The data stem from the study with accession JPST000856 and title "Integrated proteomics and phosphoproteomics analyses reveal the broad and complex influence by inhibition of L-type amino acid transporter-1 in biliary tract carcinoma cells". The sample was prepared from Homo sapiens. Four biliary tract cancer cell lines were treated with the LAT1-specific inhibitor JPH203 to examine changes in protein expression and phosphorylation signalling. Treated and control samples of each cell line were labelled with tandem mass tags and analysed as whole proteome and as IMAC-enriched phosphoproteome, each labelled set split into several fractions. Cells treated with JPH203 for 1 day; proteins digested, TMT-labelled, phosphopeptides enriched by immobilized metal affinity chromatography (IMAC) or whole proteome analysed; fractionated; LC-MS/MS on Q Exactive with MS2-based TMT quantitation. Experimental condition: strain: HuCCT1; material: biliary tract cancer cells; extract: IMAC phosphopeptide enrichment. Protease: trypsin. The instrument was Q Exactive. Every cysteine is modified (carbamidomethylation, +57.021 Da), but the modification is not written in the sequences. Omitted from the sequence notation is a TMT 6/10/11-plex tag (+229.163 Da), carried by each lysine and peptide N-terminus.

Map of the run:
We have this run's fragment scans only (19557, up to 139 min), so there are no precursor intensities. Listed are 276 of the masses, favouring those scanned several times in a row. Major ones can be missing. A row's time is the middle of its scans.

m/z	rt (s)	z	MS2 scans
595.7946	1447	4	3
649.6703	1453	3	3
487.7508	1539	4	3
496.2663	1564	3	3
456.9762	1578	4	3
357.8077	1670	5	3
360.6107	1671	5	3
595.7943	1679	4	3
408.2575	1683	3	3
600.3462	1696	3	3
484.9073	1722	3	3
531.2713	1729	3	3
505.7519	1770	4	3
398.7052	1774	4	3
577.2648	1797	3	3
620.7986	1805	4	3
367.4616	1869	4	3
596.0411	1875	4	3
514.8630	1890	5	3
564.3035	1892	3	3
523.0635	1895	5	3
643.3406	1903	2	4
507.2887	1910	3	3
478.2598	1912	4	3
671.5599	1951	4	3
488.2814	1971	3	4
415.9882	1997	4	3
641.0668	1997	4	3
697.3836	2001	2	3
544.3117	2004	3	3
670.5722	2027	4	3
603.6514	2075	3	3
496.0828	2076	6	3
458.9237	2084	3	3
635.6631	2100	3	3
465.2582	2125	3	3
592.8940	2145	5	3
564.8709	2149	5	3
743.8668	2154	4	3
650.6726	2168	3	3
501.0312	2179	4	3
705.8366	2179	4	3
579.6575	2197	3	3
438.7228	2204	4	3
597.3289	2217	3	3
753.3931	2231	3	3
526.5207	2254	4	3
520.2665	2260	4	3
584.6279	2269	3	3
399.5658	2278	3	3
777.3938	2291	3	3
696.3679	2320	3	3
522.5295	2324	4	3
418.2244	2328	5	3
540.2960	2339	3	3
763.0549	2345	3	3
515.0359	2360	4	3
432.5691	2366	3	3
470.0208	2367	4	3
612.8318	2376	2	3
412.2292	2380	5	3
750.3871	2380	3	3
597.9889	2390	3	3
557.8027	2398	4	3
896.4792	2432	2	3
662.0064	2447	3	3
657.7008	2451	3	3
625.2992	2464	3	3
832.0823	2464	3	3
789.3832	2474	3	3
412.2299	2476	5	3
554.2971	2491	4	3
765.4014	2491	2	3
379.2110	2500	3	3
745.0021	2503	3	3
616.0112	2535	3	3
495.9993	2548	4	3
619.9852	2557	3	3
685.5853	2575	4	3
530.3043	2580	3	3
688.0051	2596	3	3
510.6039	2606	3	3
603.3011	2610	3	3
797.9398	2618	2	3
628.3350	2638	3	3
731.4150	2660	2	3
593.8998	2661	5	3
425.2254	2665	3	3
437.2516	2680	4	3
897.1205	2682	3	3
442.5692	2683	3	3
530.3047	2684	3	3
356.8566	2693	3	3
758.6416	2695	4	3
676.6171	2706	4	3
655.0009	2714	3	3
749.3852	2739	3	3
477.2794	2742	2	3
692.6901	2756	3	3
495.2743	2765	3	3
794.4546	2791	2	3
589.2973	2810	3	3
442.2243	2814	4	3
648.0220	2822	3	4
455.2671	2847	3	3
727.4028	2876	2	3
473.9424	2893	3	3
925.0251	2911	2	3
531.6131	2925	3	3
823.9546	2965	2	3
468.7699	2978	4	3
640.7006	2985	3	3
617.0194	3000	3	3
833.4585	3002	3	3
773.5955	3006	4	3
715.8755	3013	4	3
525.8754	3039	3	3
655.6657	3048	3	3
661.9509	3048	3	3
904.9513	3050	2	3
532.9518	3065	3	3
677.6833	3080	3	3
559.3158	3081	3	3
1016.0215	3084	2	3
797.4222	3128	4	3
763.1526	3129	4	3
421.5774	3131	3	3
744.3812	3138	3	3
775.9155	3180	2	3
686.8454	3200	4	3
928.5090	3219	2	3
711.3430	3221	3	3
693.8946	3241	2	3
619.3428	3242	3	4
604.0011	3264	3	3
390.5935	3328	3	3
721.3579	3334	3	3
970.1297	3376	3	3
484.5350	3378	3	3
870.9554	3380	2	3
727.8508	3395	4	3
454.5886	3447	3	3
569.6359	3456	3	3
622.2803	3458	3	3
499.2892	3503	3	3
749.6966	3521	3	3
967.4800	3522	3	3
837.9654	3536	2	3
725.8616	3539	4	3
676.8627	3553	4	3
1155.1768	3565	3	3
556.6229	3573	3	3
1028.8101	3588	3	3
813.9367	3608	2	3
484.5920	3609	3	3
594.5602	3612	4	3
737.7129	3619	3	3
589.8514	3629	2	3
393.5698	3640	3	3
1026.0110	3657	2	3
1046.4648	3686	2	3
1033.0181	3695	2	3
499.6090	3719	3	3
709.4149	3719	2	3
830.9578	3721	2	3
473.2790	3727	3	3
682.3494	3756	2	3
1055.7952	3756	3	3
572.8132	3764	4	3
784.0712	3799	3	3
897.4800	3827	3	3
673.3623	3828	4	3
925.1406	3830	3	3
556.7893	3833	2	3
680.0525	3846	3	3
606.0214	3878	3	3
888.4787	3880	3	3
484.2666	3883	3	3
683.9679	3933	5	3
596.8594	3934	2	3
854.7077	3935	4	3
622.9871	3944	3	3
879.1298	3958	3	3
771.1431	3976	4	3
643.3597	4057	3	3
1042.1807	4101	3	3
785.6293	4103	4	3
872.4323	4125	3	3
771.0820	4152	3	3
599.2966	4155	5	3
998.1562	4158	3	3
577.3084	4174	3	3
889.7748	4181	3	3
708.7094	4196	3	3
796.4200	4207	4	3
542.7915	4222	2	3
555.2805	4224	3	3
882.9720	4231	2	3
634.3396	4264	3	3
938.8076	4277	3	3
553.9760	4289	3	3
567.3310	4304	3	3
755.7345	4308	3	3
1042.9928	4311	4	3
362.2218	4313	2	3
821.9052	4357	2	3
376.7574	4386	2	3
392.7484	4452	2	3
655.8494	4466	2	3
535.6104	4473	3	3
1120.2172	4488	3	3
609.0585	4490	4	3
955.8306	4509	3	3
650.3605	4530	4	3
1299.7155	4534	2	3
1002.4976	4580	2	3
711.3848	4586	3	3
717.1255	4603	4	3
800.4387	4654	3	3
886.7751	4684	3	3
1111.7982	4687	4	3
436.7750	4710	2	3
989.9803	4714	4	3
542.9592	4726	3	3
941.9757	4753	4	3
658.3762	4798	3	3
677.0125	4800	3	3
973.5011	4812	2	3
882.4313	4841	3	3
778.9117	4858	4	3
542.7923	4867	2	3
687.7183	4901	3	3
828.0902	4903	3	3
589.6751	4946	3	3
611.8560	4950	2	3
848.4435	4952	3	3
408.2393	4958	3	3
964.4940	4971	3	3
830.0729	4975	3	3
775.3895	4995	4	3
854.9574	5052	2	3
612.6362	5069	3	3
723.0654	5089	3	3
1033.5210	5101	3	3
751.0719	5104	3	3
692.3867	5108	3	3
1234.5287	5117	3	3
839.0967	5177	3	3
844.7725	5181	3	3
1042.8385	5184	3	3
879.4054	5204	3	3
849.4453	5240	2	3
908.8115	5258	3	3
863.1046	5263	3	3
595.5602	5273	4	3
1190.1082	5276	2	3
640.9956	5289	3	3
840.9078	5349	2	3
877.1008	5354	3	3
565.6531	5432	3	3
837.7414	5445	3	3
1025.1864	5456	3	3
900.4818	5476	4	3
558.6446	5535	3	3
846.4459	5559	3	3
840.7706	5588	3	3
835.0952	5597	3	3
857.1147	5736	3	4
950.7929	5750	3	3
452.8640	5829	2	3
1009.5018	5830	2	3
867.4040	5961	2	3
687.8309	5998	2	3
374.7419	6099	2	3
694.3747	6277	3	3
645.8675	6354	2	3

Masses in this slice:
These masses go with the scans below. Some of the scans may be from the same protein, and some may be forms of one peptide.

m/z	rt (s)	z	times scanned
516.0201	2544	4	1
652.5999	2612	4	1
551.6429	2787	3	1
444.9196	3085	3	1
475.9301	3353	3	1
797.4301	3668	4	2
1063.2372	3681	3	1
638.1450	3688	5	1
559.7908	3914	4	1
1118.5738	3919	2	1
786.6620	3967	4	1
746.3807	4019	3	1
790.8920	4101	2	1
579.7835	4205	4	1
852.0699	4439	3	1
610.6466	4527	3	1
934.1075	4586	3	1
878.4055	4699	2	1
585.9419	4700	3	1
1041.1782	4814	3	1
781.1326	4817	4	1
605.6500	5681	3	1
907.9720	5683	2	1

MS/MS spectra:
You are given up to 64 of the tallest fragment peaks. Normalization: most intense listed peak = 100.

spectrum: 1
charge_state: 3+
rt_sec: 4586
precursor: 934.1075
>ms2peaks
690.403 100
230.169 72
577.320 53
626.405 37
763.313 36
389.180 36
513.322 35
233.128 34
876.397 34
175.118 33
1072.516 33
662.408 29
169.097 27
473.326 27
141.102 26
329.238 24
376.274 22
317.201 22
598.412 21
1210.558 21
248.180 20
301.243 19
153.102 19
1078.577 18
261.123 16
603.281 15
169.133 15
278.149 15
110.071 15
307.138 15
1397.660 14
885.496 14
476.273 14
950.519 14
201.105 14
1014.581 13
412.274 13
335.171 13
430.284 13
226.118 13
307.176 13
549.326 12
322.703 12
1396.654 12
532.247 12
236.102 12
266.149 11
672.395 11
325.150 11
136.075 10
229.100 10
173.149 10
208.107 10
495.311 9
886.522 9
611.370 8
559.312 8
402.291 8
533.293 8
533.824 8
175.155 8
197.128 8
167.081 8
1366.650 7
Peaks accounted for:
  136.075 imm. Y
  175.118 y1
  230.169 tag ion
  301.243 a1
  329.238 b1
  389.180 internal-PYQ
  412.274 b2-CH4SO
  476.273 b2
  513.322 b3-CH4SO
  532.247 y5
  549.326 a3
  559.312 b3-H2O
  577.320 b3
  603.281 y6
  626.405 b4-CH4SO
  662.408 a4
  672.395 b4-H2O
  690.403 b4
  763.313 y7
  876.397 y8
  886.522 b6-CH4SO
  950.519 b6
  1014.581 b7-CH4SO
  1072.516 y10
  1078.577 b7
  1396.654 y14-H3PO4
  1397.660 y14-H3PO4 isotope
Possible peptides:
1) VM[+15.9949]TIPYQPMPASS[+79.9663]PVICAGGQDR (highly likely)
2) VM[+15.9949]TIPYQPMPAS[+79.9663]SPVICAGGQDR (less likely)
The peaks do not settle the modification site.
From: Poly(rC)-binding protein 1 (PCBP1, Q15365)

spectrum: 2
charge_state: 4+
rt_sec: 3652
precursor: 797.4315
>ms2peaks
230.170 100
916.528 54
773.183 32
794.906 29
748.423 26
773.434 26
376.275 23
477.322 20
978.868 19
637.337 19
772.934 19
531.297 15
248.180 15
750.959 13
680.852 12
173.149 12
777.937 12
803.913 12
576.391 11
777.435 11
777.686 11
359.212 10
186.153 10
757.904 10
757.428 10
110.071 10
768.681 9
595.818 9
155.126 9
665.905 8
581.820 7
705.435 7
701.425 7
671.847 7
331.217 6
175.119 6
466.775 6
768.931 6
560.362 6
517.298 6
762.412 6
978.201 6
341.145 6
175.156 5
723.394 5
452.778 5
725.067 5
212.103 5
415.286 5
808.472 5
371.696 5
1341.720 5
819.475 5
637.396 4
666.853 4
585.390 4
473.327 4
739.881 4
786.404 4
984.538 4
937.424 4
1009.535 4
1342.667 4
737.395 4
Peaks accounted for:
  230.170 tag ion
  331.217 a1
  341.145 internal-PNE
  359.212 b1
  376.275 y1
  466.775 b4^2
  477.322 y2
  531.297 b5^2
  576.391 y3
  585.390 internal-VAGK
  595.818 b6^2
  637.337 b7-H3PO4^2
  637.396 y7^2
  665.905 y8^2
  680.852 b8-H3PO4^2
  701.425 y9^2
  705.435 y4
  737.395 b9-H3PO4^2
  750.959 y10^2
  772.934 prec-H3PO4^4
  773.183 prec-H3PO4^4 isotope
  773.434 prec-H3PO4^4 2nd isotope
  794.906 b10-H3PO4^2
  808.472 y11^2
  819.475 y5
  916.528 y6
Possible peptides:
1) ESKEEET[+79.9663]SIDVAGKPNEVTK (highly likely)
2) ESKEEETS[+79.9663]IDVAGKPNEVTK (less likely)
The peaks do not settle the modification site.
From: Monocarboxylate transporter 1 (SLC16A1, P53985)

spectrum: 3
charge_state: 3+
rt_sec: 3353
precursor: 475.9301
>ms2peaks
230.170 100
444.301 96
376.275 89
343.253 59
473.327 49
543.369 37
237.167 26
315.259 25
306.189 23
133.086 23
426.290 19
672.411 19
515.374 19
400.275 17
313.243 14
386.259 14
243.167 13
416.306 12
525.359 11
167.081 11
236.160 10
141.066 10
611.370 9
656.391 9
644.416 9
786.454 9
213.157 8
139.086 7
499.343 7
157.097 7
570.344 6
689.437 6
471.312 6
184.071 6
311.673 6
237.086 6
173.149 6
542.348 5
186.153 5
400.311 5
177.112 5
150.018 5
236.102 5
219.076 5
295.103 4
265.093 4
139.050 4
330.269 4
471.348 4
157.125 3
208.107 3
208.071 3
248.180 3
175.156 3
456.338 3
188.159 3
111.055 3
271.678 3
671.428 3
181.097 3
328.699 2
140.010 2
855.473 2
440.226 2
Peaks accounted for:
  230.170 tag ion
  237.167 y2^2
  271.678 y3-H3PO4^2
  315.259 a1
  328.699 y4-H3PO4^2
  343.253 b1
  376.275 y1
  416.306 a2
  426.290 b2-H2O
  444.301 b2
  473.327 y2
  515.374 a3
  525.359 b3-H2O
  542.348 y3-H3PO4
  543.369 b3
  644.416 a4
  656.391 y4-H3PO4
  672.411 b4
  786.454 b5
  855.473 b6-H3PO4
Possible peptides:
1) LTVENS[+79.9663]PK (almost certain)
From: Density-regulated protein (DENR, O43583)

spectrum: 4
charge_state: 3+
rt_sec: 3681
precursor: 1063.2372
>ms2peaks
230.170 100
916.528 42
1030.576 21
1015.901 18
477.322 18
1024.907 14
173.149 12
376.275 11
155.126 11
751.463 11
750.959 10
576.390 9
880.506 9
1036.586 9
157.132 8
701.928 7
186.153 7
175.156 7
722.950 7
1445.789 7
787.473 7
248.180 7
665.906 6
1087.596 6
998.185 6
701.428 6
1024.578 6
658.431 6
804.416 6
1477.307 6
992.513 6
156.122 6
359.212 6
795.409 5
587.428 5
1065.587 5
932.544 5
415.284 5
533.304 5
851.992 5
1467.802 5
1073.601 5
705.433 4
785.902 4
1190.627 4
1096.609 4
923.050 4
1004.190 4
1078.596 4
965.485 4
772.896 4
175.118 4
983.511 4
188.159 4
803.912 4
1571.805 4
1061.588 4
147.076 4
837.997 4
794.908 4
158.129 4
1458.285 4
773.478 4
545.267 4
Peaks accounted for:
  230.170 tag ion
  359.212 b1
  376.275 y1
  477.322 y2
  576.390 y3
  665.906 y8^2
  701.428 y9^2
  701.928 y9^2 isotope
  705.433 y4
  750.959 y10^2
  751.463 y10^2 isotope
  794.908 b10-H3PO4^2
  795.409 b10-H3PO4^2 isotope
  916.528 y6
  932.544 b4
  1061.588 b5
  1190.627 b6
Possible peptides:
1) ESKEEETS[+79.9663]IDVAGKPNEVTK isolated at M+1 (about even)
2) ESKEEET[+79.9663]SIDVAGKPNEVTK isolated at M+1 (about even)
The peaks do not settle the modification site.
From: Monocarboxylate transporter 1 (SLC16A1, P53985)

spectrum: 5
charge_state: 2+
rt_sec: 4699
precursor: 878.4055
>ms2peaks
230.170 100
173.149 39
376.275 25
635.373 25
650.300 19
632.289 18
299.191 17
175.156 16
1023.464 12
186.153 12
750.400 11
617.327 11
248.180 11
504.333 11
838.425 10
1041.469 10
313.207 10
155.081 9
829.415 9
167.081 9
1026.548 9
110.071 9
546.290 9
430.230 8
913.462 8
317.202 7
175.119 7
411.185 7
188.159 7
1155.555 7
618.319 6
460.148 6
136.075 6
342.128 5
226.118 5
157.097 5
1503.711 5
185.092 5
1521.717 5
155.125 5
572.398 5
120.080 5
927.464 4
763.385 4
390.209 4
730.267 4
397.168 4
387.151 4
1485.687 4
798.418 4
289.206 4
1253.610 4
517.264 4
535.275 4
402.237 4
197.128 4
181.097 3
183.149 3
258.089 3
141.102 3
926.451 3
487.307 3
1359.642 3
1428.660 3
Peaks accounted for:
  136.075 imm. Y
  230.170 tag ion
  376.275 y1
  397.168 b1
  430.230 b2-H3PO4
  487.307 y2-NH3
  504.333 y2
  517.264 b3-H3PO4
  632.289 b4-H3PO4
  635.373 y3
  730.267 b4
  750.400 y4
  829.415 prec-H3PO4^2
  913.462 y5
  1023.464 b7-H3PO4
  1026.548 y6
  1359.642 y9
Possible peptides:
1) S[+79.9663]MSDLYDMQK (almost certain)
From: Solute carrier family 45 member 4 (SLC45A4, Q5BKX6)

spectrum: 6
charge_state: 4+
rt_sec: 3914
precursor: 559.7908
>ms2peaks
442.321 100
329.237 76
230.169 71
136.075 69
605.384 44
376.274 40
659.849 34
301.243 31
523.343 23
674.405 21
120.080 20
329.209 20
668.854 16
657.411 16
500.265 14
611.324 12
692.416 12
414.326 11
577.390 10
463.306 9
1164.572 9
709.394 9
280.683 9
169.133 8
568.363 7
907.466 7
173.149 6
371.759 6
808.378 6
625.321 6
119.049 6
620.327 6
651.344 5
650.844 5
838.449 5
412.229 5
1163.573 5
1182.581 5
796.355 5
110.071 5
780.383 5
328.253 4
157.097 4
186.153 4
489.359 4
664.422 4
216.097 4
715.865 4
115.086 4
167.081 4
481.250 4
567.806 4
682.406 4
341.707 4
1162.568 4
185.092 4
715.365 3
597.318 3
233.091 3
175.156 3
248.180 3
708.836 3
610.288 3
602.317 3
Peaks accounted for:
  120.080 imm. F
  136.075 imm. Y
  157.097 internal-PS-CO
  167.081 internal-PS-H2O
  185.092 internal-PS
  216.097 internal-SQ
  230.169 tag ion
  301.243 a1
  329.237 b1
  376.274 y1
  412.229 internal-PSAR
  414.326 a2
  442.321 b2
  523.343 y2
  567.806 y8-H3PO4^2
  577.390 a3
  605.384 b3
  611.324 y9-H3PO4^2
  659.849 y10-H3PO4^2
  664.422 a4
  674.405 b4-H2O
  692.416 b4
  708.836 y10^2
  838.449 y5
  907.466 y6-H3PO4
Possible peptides:
1) VIYSQPSARS[+79.9663]EGEFK (highly likely)
2) VIYSQPS[+79.9663]ARSEGEFK (less likely)
The peaks do not settle the modification site.
From: Junctional adhesion molecule A (F11R, Q9Y624)

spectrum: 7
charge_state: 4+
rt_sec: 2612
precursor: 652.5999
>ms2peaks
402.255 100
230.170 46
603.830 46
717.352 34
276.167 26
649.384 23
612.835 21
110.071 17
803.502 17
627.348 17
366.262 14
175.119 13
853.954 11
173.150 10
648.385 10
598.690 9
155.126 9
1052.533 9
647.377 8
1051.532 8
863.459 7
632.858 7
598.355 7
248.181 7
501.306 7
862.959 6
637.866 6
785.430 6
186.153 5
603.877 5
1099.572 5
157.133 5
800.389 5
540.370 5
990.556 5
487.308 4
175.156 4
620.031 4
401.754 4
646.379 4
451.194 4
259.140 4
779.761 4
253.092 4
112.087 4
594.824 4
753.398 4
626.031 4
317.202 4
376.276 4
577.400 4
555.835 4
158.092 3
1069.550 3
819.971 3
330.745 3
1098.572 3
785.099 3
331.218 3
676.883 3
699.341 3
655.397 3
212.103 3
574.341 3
Peaks accounted for:
  110.071 imm. H
  112.087 imm. R-NH3
  158.092 y1-NH3
  175.119 y1
  212.103 internal-PN
  230.170 tag ion
  253.092 internal-HD
  259.140 y2-NH3
  276.167 y2
  331.218 b1
  402.255 b3^2
  451.194 internal-DPTH
  501.306 b5^2
  627.348 b7^2
  676.883 b8^2
  699.341 y6-H2O
  717.352 y6
  800.389 y7-H3PO4
  803.502 b3
  853.954 y13-H3PO4^2
Possible peptides:
1) TKDPTHDVKT[+79.9663]PNTETR (almost certain)
From: Cytoskeleton-associated protein 2 (CKAP2, Q8WWK9)

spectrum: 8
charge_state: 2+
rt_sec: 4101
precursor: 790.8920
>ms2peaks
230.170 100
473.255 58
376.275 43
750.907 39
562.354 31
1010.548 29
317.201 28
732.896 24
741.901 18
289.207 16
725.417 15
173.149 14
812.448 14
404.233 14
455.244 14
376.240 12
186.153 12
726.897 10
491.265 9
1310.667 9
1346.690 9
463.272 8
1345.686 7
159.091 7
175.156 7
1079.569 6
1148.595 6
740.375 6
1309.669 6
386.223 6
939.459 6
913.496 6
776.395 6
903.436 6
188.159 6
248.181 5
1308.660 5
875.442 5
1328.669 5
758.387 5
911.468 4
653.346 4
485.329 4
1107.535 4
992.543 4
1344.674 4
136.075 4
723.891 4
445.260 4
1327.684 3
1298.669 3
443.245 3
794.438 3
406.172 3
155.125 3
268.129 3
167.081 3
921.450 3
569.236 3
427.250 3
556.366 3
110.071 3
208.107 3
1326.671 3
Peaks accounted for:
  136.075 imm. Y
  159.091 imm. W
  230.170 tag ion
  289.207 a1
  317.201 b1
  376.240 a2
  376.275 y1
  386.223 b2-H2O
  404.233 b2
  473.255 b3-H3PO4
  562.354 y2
  725.417 y3
  741.901 prec-H3PO4^2
  758.387 b6-H3PO4
  794.438 y4-H2O
  812.448 y4
  913.496 y5
  921.450 b7-H3PO4
  992.543 y6-H2O
  1010.548 y6
  1079.569 y7-H3PO4
  1107.535 b8-H3PO4
Possible peptides:
1) SSS[+79.9663]PTSYWK (almost certain)
From: Unconventional myosin-XVIIIa (MYO18A, Q92614)

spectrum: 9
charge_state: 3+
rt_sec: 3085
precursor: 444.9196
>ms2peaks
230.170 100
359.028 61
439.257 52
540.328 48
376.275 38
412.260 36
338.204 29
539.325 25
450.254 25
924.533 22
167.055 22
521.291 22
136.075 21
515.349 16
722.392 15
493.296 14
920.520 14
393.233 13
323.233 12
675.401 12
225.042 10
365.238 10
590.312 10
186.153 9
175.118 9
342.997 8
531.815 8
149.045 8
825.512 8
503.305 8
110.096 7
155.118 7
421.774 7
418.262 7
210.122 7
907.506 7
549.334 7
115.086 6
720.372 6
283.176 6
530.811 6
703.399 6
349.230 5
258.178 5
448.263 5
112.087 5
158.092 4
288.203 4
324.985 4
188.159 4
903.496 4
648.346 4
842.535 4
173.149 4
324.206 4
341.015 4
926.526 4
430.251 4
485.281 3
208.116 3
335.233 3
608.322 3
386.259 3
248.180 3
Peaks accounted for:
  112.087 imm. R-NH3
  136.075 imm. Y
  230.170 tag ion
  258.178 y2-NH3^2
  323.233 y3^2
  365.238 a1
  376.275 y1
  393.233 b1
  412.260 prec-H3PO4^3
  421.774 y6-H3PO4^2
  430.251 b6-H3PO4^2
  450.254 b2
  493.296 a3
  515.349 y2-NH3
  521.291 b3
  590.312 b4-H3PO4
  703.399 b5-H3PO4
  842.535 y6-H3PO4
Possible peptides:
1) YGAS[+79.9663]LRK (almost certain)
From: Large ribosomal subunit protein eL43 (RPL37A, P61513)

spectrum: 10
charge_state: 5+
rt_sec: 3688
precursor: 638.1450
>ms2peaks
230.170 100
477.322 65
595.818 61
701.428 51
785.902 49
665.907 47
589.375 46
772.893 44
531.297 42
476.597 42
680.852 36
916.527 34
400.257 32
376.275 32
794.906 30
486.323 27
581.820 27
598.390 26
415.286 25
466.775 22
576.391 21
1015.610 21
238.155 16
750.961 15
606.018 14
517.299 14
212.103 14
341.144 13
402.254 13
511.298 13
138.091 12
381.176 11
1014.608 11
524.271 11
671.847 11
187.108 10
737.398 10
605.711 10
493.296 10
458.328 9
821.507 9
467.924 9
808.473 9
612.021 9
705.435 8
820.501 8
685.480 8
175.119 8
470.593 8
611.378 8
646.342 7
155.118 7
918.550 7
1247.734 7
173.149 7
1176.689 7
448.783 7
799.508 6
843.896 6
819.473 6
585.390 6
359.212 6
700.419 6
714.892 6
The same neutral mass as scan 2, in a different charge state. A modification may sit on another residue here, which would move the fragments between the two sites. Recurring here: scan 2's y3, y4, y5, y6, y8^2, y9^2, y10^2 and y11^2.
Peaks accounted for:
  212.103 internal-PN
  230.170 tag ion
  341.144 internal-PNE
  359.212 b1
  376.275 y1
  402.254 b3^2
  415.286 internal-GK
  466.775 b4^2
  477.322 y2
  486.323 internal-AGK
  531.297 b5^2
  576.391 y3
  585.390 internal-VAGK
  595.818 b6^2
  646.342 b7^2
  665.907 y8^2
  680.852 b8-H3PO4^2
  701.428 y9^2
  705.435 y4
  737.398 b9-H3PO4^2
  750.961 y10^2
  794.906 b10-H3PO4^2
  808.473 y11^2
  819.473 y5
  843.896 b10^2
  916.527 y6
Possible peptides:
1) ESKEEETS[+79.9663]IDVAGKPNEVTK (highly likely)
2) ESKEEET[+79.9663]SIDVAGKPNEVTK (less likely)
The peaks do not settle the modification site.
From: Monocarboxylate transporter 1 (SLC16A1, P53985)

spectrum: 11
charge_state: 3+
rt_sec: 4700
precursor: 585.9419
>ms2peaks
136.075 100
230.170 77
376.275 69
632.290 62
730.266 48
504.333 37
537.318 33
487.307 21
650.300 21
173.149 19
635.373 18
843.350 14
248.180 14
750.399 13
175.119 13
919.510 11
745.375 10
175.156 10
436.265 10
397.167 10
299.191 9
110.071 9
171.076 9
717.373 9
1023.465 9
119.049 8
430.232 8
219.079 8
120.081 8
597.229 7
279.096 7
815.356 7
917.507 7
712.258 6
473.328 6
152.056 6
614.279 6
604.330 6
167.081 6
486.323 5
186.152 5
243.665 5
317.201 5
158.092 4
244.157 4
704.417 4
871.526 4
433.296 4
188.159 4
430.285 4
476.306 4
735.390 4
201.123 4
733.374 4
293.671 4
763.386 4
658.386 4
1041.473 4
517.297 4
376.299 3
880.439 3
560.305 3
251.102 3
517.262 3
The same neutral mass as scan 5, at another charge and at about the same time. The peaks in common include that scan's b1, b4, y1, y2, y3 and y4.
Peaks accounted for:
  136.075 imm. Y
  219.079 internal-MS
  230.170 tag ion
  244.157 y2-NH3^2
  251.102 internal-YD-CO
  279.096 internal-YD
  376.275 y1
  397.167 b1
  430.232 b2-H3PO4
  486.323 y2-H2O
  487.307 y2-NH3
  504.333 y2
  517.262 b3-H3PO4
  597.229 b3-H2O
  632.290 b4-H3PO4
  635.373 y3
  712.258 b4-H2O
  730.266 b4
  733.374 y4-NH3
  745.375 b5-H3PO4
  750.399 y4
  815.356 a5
  843.350 b5
  1023.465 b7-H3PO4
Possible peptides:
1) S[+79.9663]MSDLYDMQK (highly likely)
2) SMS[+79.9663]DLYDMQK (less likely)
The peaks do not settle the modification site.
From: Solute carrier family 45 member 4 (SLC45A4, Q5BKX6)

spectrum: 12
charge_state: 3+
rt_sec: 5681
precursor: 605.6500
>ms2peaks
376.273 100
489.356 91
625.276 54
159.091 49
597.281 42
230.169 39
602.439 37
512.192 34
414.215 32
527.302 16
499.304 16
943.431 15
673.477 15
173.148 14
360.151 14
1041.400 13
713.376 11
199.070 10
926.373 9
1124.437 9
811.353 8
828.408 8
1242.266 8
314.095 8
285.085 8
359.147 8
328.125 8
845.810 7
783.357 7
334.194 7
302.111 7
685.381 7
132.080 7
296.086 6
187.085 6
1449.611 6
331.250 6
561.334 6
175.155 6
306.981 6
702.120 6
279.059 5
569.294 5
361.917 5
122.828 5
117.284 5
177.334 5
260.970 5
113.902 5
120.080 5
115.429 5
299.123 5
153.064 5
Peaks accounted for:
  159.091 imm. W
  230.169 tag ion
  302.111 internal-WD
  376.273 y1
  414.215 b2-H3PO4
  489.356 y2
  512.192 b2
  527.302 b3-H3PO4
  597.281 a3
  602.439 y3
  625.276 b3
  673.477 y4
  713.376 b4-H3PO4
  783.357 a4
  811.353 b4
  828.408 b5-H3PO4
  926.373 b5
  943.431 b6-H3PO4
  1041.400 b6
  1124.437 b7-H2O
Possible peptides:
1) S[+79.9663]DIWDDTALIK (almost certain)
From: Survival motor neuron protein (SMN1, Q16637)

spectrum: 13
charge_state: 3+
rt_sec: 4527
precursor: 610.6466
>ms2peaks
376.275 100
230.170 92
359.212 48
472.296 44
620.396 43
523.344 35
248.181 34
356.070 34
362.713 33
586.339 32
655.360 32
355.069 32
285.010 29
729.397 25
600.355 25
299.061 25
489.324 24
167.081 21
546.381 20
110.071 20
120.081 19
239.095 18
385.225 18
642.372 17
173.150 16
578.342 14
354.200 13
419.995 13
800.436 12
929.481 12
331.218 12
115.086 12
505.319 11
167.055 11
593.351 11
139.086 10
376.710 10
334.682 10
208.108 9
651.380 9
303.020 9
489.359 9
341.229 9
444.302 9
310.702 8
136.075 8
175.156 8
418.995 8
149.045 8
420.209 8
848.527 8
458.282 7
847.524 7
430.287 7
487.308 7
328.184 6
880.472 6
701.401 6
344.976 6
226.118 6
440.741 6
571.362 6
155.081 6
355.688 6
Peaks accounted for:
  120.081 imm. F
  230.170 tag ion
  310.702 y3^2
  331.218 a1
  359.212 b1
  376.275 y1
  444.302 a2
  472.296 b2
  523.344 y2
  586.339 b3
  620.396 y3
  655.360 b4-H3PO4
  880.472 b6-H3PO4
Possible peptides:
1) ELNS[+79.9663]PQMTPFK (almost certain)
From: Breast cancer type 2 susceptibility protein (BRCA2, P51587)

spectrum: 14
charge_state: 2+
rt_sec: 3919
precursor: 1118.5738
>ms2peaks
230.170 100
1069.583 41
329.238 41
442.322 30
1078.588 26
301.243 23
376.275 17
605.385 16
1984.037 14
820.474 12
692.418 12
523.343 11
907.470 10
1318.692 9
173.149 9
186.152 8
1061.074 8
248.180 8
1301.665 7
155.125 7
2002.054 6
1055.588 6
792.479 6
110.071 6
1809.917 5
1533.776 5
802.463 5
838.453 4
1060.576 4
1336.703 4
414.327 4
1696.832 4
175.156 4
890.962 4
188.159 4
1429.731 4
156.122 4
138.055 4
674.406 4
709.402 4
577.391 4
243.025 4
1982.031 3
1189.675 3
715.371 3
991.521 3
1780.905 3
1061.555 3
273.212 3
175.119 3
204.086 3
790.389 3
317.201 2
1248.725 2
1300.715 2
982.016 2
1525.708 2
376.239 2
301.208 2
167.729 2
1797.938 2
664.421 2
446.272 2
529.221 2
Same neutral mass as scan 6, in a different charge state and at about the same time. The peaks in common include that scan's b1, b2, b3, b4, y1, y2 and y5.
Peaks accounted for:
  230.170 tag ion
  301.243 a1
  329.238 b1
  376.275 y1
  414.327 a2
  442.322 b2
  523.343 y2
  577.391 a3
  605.385 b3
  664.421 a4
  674.406 b4-H2O
  692.418 b4
  709.402 y4
  792.479 a5
  802.463 b5-H2O
  820.474 b5
  838.453 y5
  907.470 y6-H3PO4
  1069.583 prec-H3PO4^2
  1300.715 b10-H3PO4
  1318.692 y10-H3PO4
  1533.776 y12-H3PO4
  1696.832 y13-H3PO4
  1809.917 y14-H3PO4
Possible peptides:
1) VIYSQPSARS[+79.9663]EGEFK (more likely than not)
2) VIYSQPS[+79.9663]ARSEGEFK (less likely)
The peaks do not settle the modification site.
From: Junctional adhesion molecule A (F11R, Q9Y624)

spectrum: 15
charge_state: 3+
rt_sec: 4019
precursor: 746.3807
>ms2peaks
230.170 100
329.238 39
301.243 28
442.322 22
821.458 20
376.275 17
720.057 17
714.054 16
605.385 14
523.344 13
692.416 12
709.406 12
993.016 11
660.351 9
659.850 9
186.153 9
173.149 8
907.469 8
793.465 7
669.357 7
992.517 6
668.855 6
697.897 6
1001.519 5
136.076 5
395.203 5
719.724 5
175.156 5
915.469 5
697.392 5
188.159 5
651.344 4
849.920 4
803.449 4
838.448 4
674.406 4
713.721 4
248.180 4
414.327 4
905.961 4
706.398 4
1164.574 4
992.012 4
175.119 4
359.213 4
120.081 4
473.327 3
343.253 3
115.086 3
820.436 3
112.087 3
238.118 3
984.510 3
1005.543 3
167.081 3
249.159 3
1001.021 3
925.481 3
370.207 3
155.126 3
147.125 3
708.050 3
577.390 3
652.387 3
Peaks accounted for:
  112.087 imm. R-NH3
  120.081 imm. F
  136.076 imm. Y
  230.170 tag ion
  301.243 a1
  329.238 b1
  376.275 y1
  414.327 a2
  442.322 b2
  523.344 y2
  577.390 a3
  605.385 b3
  652.387 y3
  659.850 y10-H3PO4^2
  660.351 y10-H3PO4^2 isotope
  674.406 b4-H2O
  692.416 b4
  709.406 y4
  803.449 b5-NH3
  820.436 y5-H2O
  838.448 y5
  907.469 y6-H2O
  925.481 y6
Possible peptides:
1) VIYSQPS[+79.9663]ARSEGEFK isolated at M+1 (about even)
2) VIYSQPSARS[+79.9663]EGEFK isolated at M+1 (less likely)
3) VIYS[+79.9663]Q[+0.9840]PSARSEGEFK (less likely)
From: Junctional adhesion molecule A (F11R, Q9Y624)

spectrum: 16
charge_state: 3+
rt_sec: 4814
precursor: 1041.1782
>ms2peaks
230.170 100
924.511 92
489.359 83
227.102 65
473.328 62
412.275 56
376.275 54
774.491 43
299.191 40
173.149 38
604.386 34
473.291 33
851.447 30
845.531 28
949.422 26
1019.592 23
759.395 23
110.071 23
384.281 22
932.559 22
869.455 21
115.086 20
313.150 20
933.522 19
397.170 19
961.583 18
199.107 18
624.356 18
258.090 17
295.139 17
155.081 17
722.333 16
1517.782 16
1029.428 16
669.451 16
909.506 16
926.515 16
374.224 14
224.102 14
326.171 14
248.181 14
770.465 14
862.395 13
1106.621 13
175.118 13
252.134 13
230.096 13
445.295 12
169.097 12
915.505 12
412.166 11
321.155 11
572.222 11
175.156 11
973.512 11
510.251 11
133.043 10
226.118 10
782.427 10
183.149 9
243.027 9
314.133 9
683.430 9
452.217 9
Peaks accounted for:
  133.043 imm. C(cam)
  226.118 internal-PAG
  230.170 tag ion
  252.134 internal-PGP
  313.150 internal-SPAG
  314.133 internal-SPE
  326.171 internal-LPD
  376.275 y1
  397.170 b1
  412.166 internal-PGPC
  412.275 b2-H3PO4
  489.359 y2
  510.251 b2
  604.386 y3
  624.356 b4-H3PO4
  722.333 b4
  759.395 y13^2
  774.491 y5
  782.427 b6-H3PO4
  845.531 y6
  862.395 b6-H2O
  869.455 b7-H3PO4
  932.559 y7
  949.422 b7-H2O
  1019.592 y8
  1106.621 y9
  1517.782 y13
Possible peptides:
1) S[+79.9663]LPDSASPAGSPEVPGPCSSSAGLDLK (almost certain)
From: Ubiquitin carboxyl-terminal hydrolase MINDY-2 (MINDY2, Q8NBR6)

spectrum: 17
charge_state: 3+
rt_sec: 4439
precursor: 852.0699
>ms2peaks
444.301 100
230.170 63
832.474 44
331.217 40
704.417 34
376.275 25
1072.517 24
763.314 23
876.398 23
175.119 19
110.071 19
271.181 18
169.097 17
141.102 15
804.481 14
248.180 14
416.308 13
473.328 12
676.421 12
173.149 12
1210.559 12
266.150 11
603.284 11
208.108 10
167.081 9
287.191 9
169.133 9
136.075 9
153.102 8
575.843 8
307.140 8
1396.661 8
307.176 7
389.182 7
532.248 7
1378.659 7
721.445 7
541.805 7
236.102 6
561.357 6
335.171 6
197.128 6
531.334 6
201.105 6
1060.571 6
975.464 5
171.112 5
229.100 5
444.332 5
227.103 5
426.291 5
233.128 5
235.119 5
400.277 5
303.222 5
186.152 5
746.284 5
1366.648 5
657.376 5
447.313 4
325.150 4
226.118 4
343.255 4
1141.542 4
Against scan 1, the neutral mass is about 246.11 Da lighter. The peaks in common include scan 1's y1, y5, y6, y7, y8 and y10. Moved by the same mass: scan 1's b4 to 444.301 (b2 here), b6 to 704.417 (b4 here), b7 to 832.474 (b5 here).
Peaks accounted for:
  136.075 imm. Y
  141.102 internal-PA-CO
  169.097 internal-PA
  169.133 internal-PV-CO
  175.119 y1
  197.128 internal-PV
  201.105 internal-PM-CO
  226.118 internal-QP
  229.100 internal-PM
  230.170 tag ion
  303.222 a1
  331.217 b1
  389.182 internal-PYQ
  416.308 a2
  426.291 b2-H2O
  444.301 b2
  532.248 y5
  603.284 y6
  676.421 a4
  704.417 b4
  746.284 y7-NH3
  763.314 y7
  804.481 a5
  832.474 b5
  876.398 y8
  975.464 y9
  1060.571 b7
  1072.517 y10
  1141.542 y11-H3PO4
  1396.661 y14-H3PO4
Possible peptides:
1) TIPYQPMPASS[+79.9663]PVICAGGQDR (highly likely)
From: Poly(rC)-binding protein 1 (PCBP1, Q15365)

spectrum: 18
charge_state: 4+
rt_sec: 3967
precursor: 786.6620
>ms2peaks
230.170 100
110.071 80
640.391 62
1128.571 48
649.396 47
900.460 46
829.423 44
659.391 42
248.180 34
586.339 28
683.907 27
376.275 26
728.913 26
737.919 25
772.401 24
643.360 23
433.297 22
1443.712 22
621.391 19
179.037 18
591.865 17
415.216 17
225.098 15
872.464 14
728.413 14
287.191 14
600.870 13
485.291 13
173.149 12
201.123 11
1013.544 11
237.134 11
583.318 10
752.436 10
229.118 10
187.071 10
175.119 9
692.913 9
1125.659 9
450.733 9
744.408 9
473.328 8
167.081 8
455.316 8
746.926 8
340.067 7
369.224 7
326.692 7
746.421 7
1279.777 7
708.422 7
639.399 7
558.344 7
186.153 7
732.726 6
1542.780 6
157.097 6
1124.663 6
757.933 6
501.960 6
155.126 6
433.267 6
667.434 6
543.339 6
Peaks accounted for:
  110.071 imm. H
  187.071 internal-GE
  201.123 internal-LS
  225.098 internal-HS
  229.118 internal-LD
  230.170 tag ion
  237.134 internal-VH
  287.191 b1
  376.275 y1
  415.216 internal-LSDV
  433.297 y2
  455.316 internal-PK
  485.291 b3
  543.339 y6-H3PO4^2
  558.344 a4
  583.318 y6-H2O^2
  586.339 b4
  591.865 y7-H3PO4^2
  639.399 internal-SPPK
  640.391 y8-H3PO4^2
  643.360 b5
  659.391 y4
  683.907 y9-H3PO4^2
  728.413 y5-H3PO4
  744.408 a6
  752.436 y10-H3PO4^2
  772.401 b6
  829.423 b7
  872.464 a8
  900.460 b8
  1013.544 b9
  1128.571 b10
  1279.777 y8-H3PO4
  1443.712 b13
  1542.780 b14
Possible peptides:
1) GPTTGEGALDLSDVHSPPKS[+79.9663]PEGK (highly likely)
2) GPTTGEGALDLSDVHS[+79.9663]PPKSPEGK (less likely)
The peaks do not settle the modification site.
From: Centrosomal protein 43 (CEP43, O95684)

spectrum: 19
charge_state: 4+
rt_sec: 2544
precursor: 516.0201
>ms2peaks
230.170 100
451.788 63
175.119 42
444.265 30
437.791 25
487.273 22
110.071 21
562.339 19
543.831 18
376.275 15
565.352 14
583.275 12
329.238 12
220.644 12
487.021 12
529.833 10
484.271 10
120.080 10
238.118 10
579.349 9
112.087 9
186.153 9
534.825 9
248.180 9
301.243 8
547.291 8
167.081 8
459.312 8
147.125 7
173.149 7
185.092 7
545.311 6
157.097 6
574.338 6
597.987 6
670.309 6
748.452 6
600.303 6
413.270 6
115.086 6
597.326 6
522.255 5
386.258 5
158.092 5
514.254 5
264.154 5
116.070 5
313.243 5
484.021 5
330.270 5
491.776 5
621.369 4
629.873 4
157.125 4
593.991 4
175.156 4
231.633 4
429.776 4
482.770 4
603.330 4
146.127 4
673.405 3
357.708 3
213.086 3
Peaks accounted for:
  112.087 imm. R-NH3
  158.092 y1-NH3
  175.119 y1
  230.170 tag ion
  231.633 y3^2
  301.243 a1
  329.238 b1
  444.265 b2
  451.788 b4^2
  534.825 b6-H2O^2
  543.831 b6^2
  545.311 b3
  574.338 internal-DTK
  579.349 b7^2
  629.873 b8^2
Possible peptides:
1) VDTKPSATSSS[+79.9663]MRR (about even)
2) VDTKPSATSS[+79.9663]SMRR (less likely)
3) VDTKPSATS[+79.9663]SSMRR (less likely)
4) VDTKPSAT[+79.9663]SSSMRR (less likely)
The peaks do not settle the modification site.
From: Solute carrier family 45 member 4 (SLC45A4, Q5BKX6)

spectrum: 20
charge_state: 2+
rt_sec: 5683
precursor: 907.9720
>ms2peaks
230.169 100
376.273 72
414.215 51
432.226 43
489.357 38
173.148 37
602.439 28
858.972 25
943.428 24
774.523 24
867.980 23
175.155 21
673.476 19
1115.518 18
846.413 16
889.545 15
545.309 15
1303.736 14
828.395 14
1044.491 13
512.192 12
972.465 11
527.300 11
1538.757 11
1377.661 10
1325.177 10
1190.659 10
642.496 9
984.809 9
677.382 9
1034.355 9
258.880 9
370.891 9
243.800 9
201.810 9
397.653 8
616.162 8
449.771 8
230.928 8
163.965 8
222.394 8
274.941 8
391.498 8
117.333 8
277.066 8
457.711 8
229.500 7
Same neutral mass as scan 12, in a different charge state and at about the same time. Recurring here: that scan's b2, y1, y2, y3 and y4.
Peaks accounted for:
  230.169 tag ion
  376.273 y1
  414.215 b2-H3PO4
  489.357 y2
  512.192 b2
  527.300 b3-H3PO4
  602.439 y3
  673.476 y4
  774.523 y5
  828.395 b5-H3PO4
  858.972 prec-H3PO4^2
  889.545 y6
  943.428 b6-H3PO4
  1115.518 b8-H3PO4
  1190.659 y8
  1303.736 y9
Possible peptides:
1) S[+79.9663]DIWDDTALIK (almost certain)
From: Survival motor neuron protein (SMN1, Q16637)

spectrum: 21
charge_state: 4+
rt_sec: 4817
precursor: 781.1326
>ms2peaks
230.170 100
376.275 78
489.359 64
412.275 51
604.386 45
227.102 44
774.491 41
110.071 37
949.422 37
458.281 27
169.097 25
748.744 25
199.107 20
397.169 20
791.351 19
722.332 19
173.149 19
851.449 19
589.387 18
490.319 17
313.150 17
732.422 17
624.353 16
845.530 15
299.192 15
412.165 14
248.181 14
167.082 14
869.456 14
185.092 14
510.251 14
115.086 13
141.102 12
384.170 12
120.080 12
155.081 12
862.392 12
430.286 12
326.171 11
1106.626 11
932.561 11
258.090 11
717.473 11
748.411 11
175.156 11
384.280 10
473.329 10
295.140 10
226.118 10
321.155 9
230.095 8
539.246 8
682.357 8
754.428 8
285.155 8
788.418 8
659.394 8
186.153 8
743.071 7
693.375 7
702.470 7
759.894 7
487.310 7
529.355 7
The same neutral mass as scan 16, in a different charge state and at about the same time. The peaks in common include that scan's b4, y1, y2, y3, y5, y6, y7 and y9.
Peaks accounted for:
  141.102 internal-PA-CO
  155.081 internal-PG
  167.082 internal-SP-H2O
  169.097 internal-PA
  185.092 internal-SP
  199.107 internal-PE-CO
  226.118 internal-PAG
  227.102 internal-PE
  230.095 internal-PC-CO
  230.170 tag ion
  258.090 internal-PC
  313.150 internal-SPAG
  326.171 internal-LPD
  376.275 y1
  397.169 b1
  412.165 internal-PGPC
  412.275 b2-H3PO4
  489.359 y2
  510.251 b2
  539.246 internal-PAGSPE
  604.386 y3
  624.353 b4-H3PO4
  682.357 y11^2
  717.473 y4
  722.332 b4
  774.491 y5
  791.351 b5-H2O
  845.530 y6
  862.392 b6-H2O
  869.456 b7-H3PO4
  932.561 y7
  949.422 b7-H2O
  1106.626 y9
Possible peptides:
1) S[+79.9663]LPDSASPAGSPEVPGPCSSSAGLDLK (almost certain)
From: Ubiquitin carboxyl-terminal hydrolase MINDY-2 (MINDY2, Q8NBR6)

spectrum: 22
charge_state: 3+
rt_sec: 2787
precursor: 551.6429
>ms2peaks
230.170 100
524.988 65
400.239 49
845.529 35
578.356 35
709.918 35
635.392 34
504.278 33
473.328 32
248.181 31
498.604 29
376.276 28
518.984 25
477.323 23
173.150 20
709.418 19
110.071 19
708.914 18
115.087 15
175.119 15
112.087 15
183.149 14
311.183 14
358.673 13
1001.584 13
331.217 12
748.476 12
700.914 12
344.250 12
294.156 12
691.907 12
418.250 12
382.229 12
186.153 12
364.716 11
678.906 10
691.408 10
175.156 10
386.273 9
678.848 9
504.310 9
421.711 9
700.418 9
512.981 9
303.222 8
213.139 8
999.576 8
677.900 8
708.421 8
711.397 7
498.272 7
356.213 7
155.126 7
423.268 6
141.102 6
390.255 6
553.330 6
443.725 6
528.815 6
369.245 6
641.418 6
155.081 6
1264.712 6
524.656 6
Peaks accounted for:
  112.087 imm. R-NH3
  230.170 tag ion
  303.222 a1
  311.183 internal-PGR
  331.217 b1
  376.276 y1
  400.239 b2-H3PO4
  423.268 y6^2
  477.323 y2
  518.984 prec-H3PO4^3
  578.356 y9^2
  635.392 y4
  748.476 y5
  845.529 y6
Possible peptides:
1) TS[+79.9663]PGRPLGTTK (almost certain)
From: UPF0461 protein C5orf24 (C5orf24, Q7Z6I8)

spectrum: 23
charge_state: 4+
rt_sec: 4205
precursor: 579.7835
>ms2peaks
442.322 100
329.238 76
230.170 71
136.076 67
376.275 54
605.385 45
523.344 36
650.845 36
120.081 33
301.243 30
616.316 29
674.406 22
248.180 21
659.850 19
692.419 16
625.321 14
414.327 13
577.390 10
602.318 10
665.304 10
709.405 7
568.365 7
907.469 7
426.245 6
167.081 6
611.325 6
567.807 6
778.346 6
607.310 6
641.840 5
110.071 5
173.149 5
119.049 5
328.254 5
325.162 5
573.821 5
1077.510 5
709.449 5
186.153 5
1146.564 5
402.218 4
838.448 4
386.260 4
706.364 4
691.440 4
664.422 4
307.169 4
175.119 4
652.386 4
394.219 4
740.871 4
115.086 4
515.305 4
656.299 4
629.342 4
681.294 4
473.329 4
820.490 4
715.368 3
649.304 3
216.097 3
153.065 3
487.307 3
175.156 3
Relative to scan 6, the neutral mass is about 79.97 Da heavier. The peaks in common include that scan's b1, b2, b3, b4, y1, y2 and y5.
Peaks accounted for:
  120.081 imm. F
  136.076 imm. Y
  216.097 internal-SQ
  230.170 tag ion
  301.243 a1
  329.238 b1
  376.275 y1
  414.327 a2
  442.322 b2
  523.344 y2
  567.807 y8-H3PO4^2
  577.390 a3
  605.385 b3
  652.386 y3
  664.422 a4
  674.406 b4-H2O
  692.419 b4
  709.405 y4
  838.448 y5
  907.469 y6-H3PO4
Possible peptides:
1) VIYSQPS[+79.9663]ARS[+79.9663]EGEFK (more likely than not)
2) VIYS[+79.9663]QPSARS[+79.9663]EGEFK (less likely)
The peaks do not settle the modification site.
From: Junctional adhesion molecule A (F11R, Q9Y624)

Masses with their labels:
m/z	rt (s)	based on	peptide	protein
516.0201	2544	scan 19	VDTKPSATSSS[+79.9663]MRR (site uncertain)	SLC45A4
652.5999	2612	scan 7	TKDPTHDVKT[+79.9663]PNTETR	CKAP2
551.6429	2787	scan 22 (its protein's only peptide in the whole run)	TS[+79.9663]PGRPLGTTK	C5orf24 (rests on one peptide)
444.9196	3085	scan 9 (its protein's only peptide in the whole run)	YGAS[+79.9663]LRK	RPL37A (rests on one peptide)
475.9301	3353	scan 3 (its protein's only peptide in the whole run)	LTVENS[+79.9663]PK	DENR (rests on one peptide)
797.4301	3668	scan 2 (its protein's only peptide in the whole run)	ESKEEET[+79.9663]SIDVAGKPNEVTK (site uncertain)	SLC16A1 (rests on one peptide)
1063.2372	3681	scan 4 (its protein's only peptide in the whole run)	ESKEEETS[+79.9663]IDVAGKPNEVTK isolated at M+1 (site uncertain)	SLC16A1 (rests on one peptide)
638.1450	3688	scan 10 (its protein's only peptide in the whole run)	ESKEEETS[+79.9663]IDVAGKPNEVTK (site uncertain)	SLC16A1 (rests on one peptide)
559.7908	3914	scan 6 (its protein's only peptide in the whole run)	VIYSQPSARS[+79.9663]EGEFK (site uncertain)	F11R (rests on one peptide)
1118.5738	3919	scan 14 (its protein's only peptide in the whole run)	VIYSQPSARS[+79.9663]EGEFK (site uncertain)	F11R (rests on one peptide)
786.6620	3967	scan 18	GPTTGEGALDLSDVHSPPKS[+79.9663]PEGK (site uncertain)	CEP43
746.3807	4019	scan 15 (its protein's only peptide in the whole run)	VIYSQPS[+79.9663]ARSEGEFK isolated at M+1 (modification uncertain)	F11R (rests on one peptide)
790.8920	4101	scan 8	SSS[+79.9663]PTSYWK	MYO18A
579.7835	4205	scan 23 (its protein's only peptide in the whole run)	VIYSQPS[+79.9663]ARS[+79.9663]EGEFK (site uncertain)	F11R (rests on one peptide)
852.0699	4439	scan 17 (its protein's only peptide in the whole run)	TIPYQPMPASS[+79.9663]PVICAGGQDR	PCBP1 (rests on one peptide)
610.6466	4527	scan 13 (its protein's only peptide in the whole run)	ELNS[+79.9663]PQMTPFK	BRCA2 (rests on one peptide)
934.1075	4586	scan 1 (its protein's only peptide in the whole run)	VM[+15.9949]TIPYQPMPASS[+79.9663]PVICAGGQDR (site uncertain)	PCBP1 (rests on one peptide)
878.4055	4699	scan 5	S[+79.9663]MSDLYDMQK	SLC45A4
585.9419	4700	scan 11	S[+79.9663]MSDLYDMQK (site uncertain)	SLC45A4
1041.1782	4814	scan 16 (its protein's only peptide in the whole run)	S[+79.9663]LPDSASPAGSPEVPGPCSSSAGLDLK	MINDY2 (rests on one peptide)
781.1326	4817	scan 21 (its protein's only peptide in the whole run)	S[+79.9663]LPDSASPAGSPEVPGPCSSSAGLDLK	MINDY2 (rests on one peptide)
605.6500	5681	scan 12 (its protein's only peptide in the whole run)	S[+79.9663]DIWDDTALIK	SMN1 (rests on one peptide)
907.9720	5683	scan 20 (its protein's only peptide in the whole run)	S[+79.9663]DIWDDTALIK	SMN1 (rests on one peptide)

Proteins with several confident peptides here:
- Scans 1 and 17: 2 peptides of Poly(rC)-binding protein 1 (PCBP1, Q15365). These scans cover residues 178-200 of its 356 residues.
- Scans 5, 11 and 19: 2 peptides of Solute carrier family 45 member 4 (SLC45A4, Q5BKX6). These scans cover residues 401-414 and 454-463 of its 768 residues.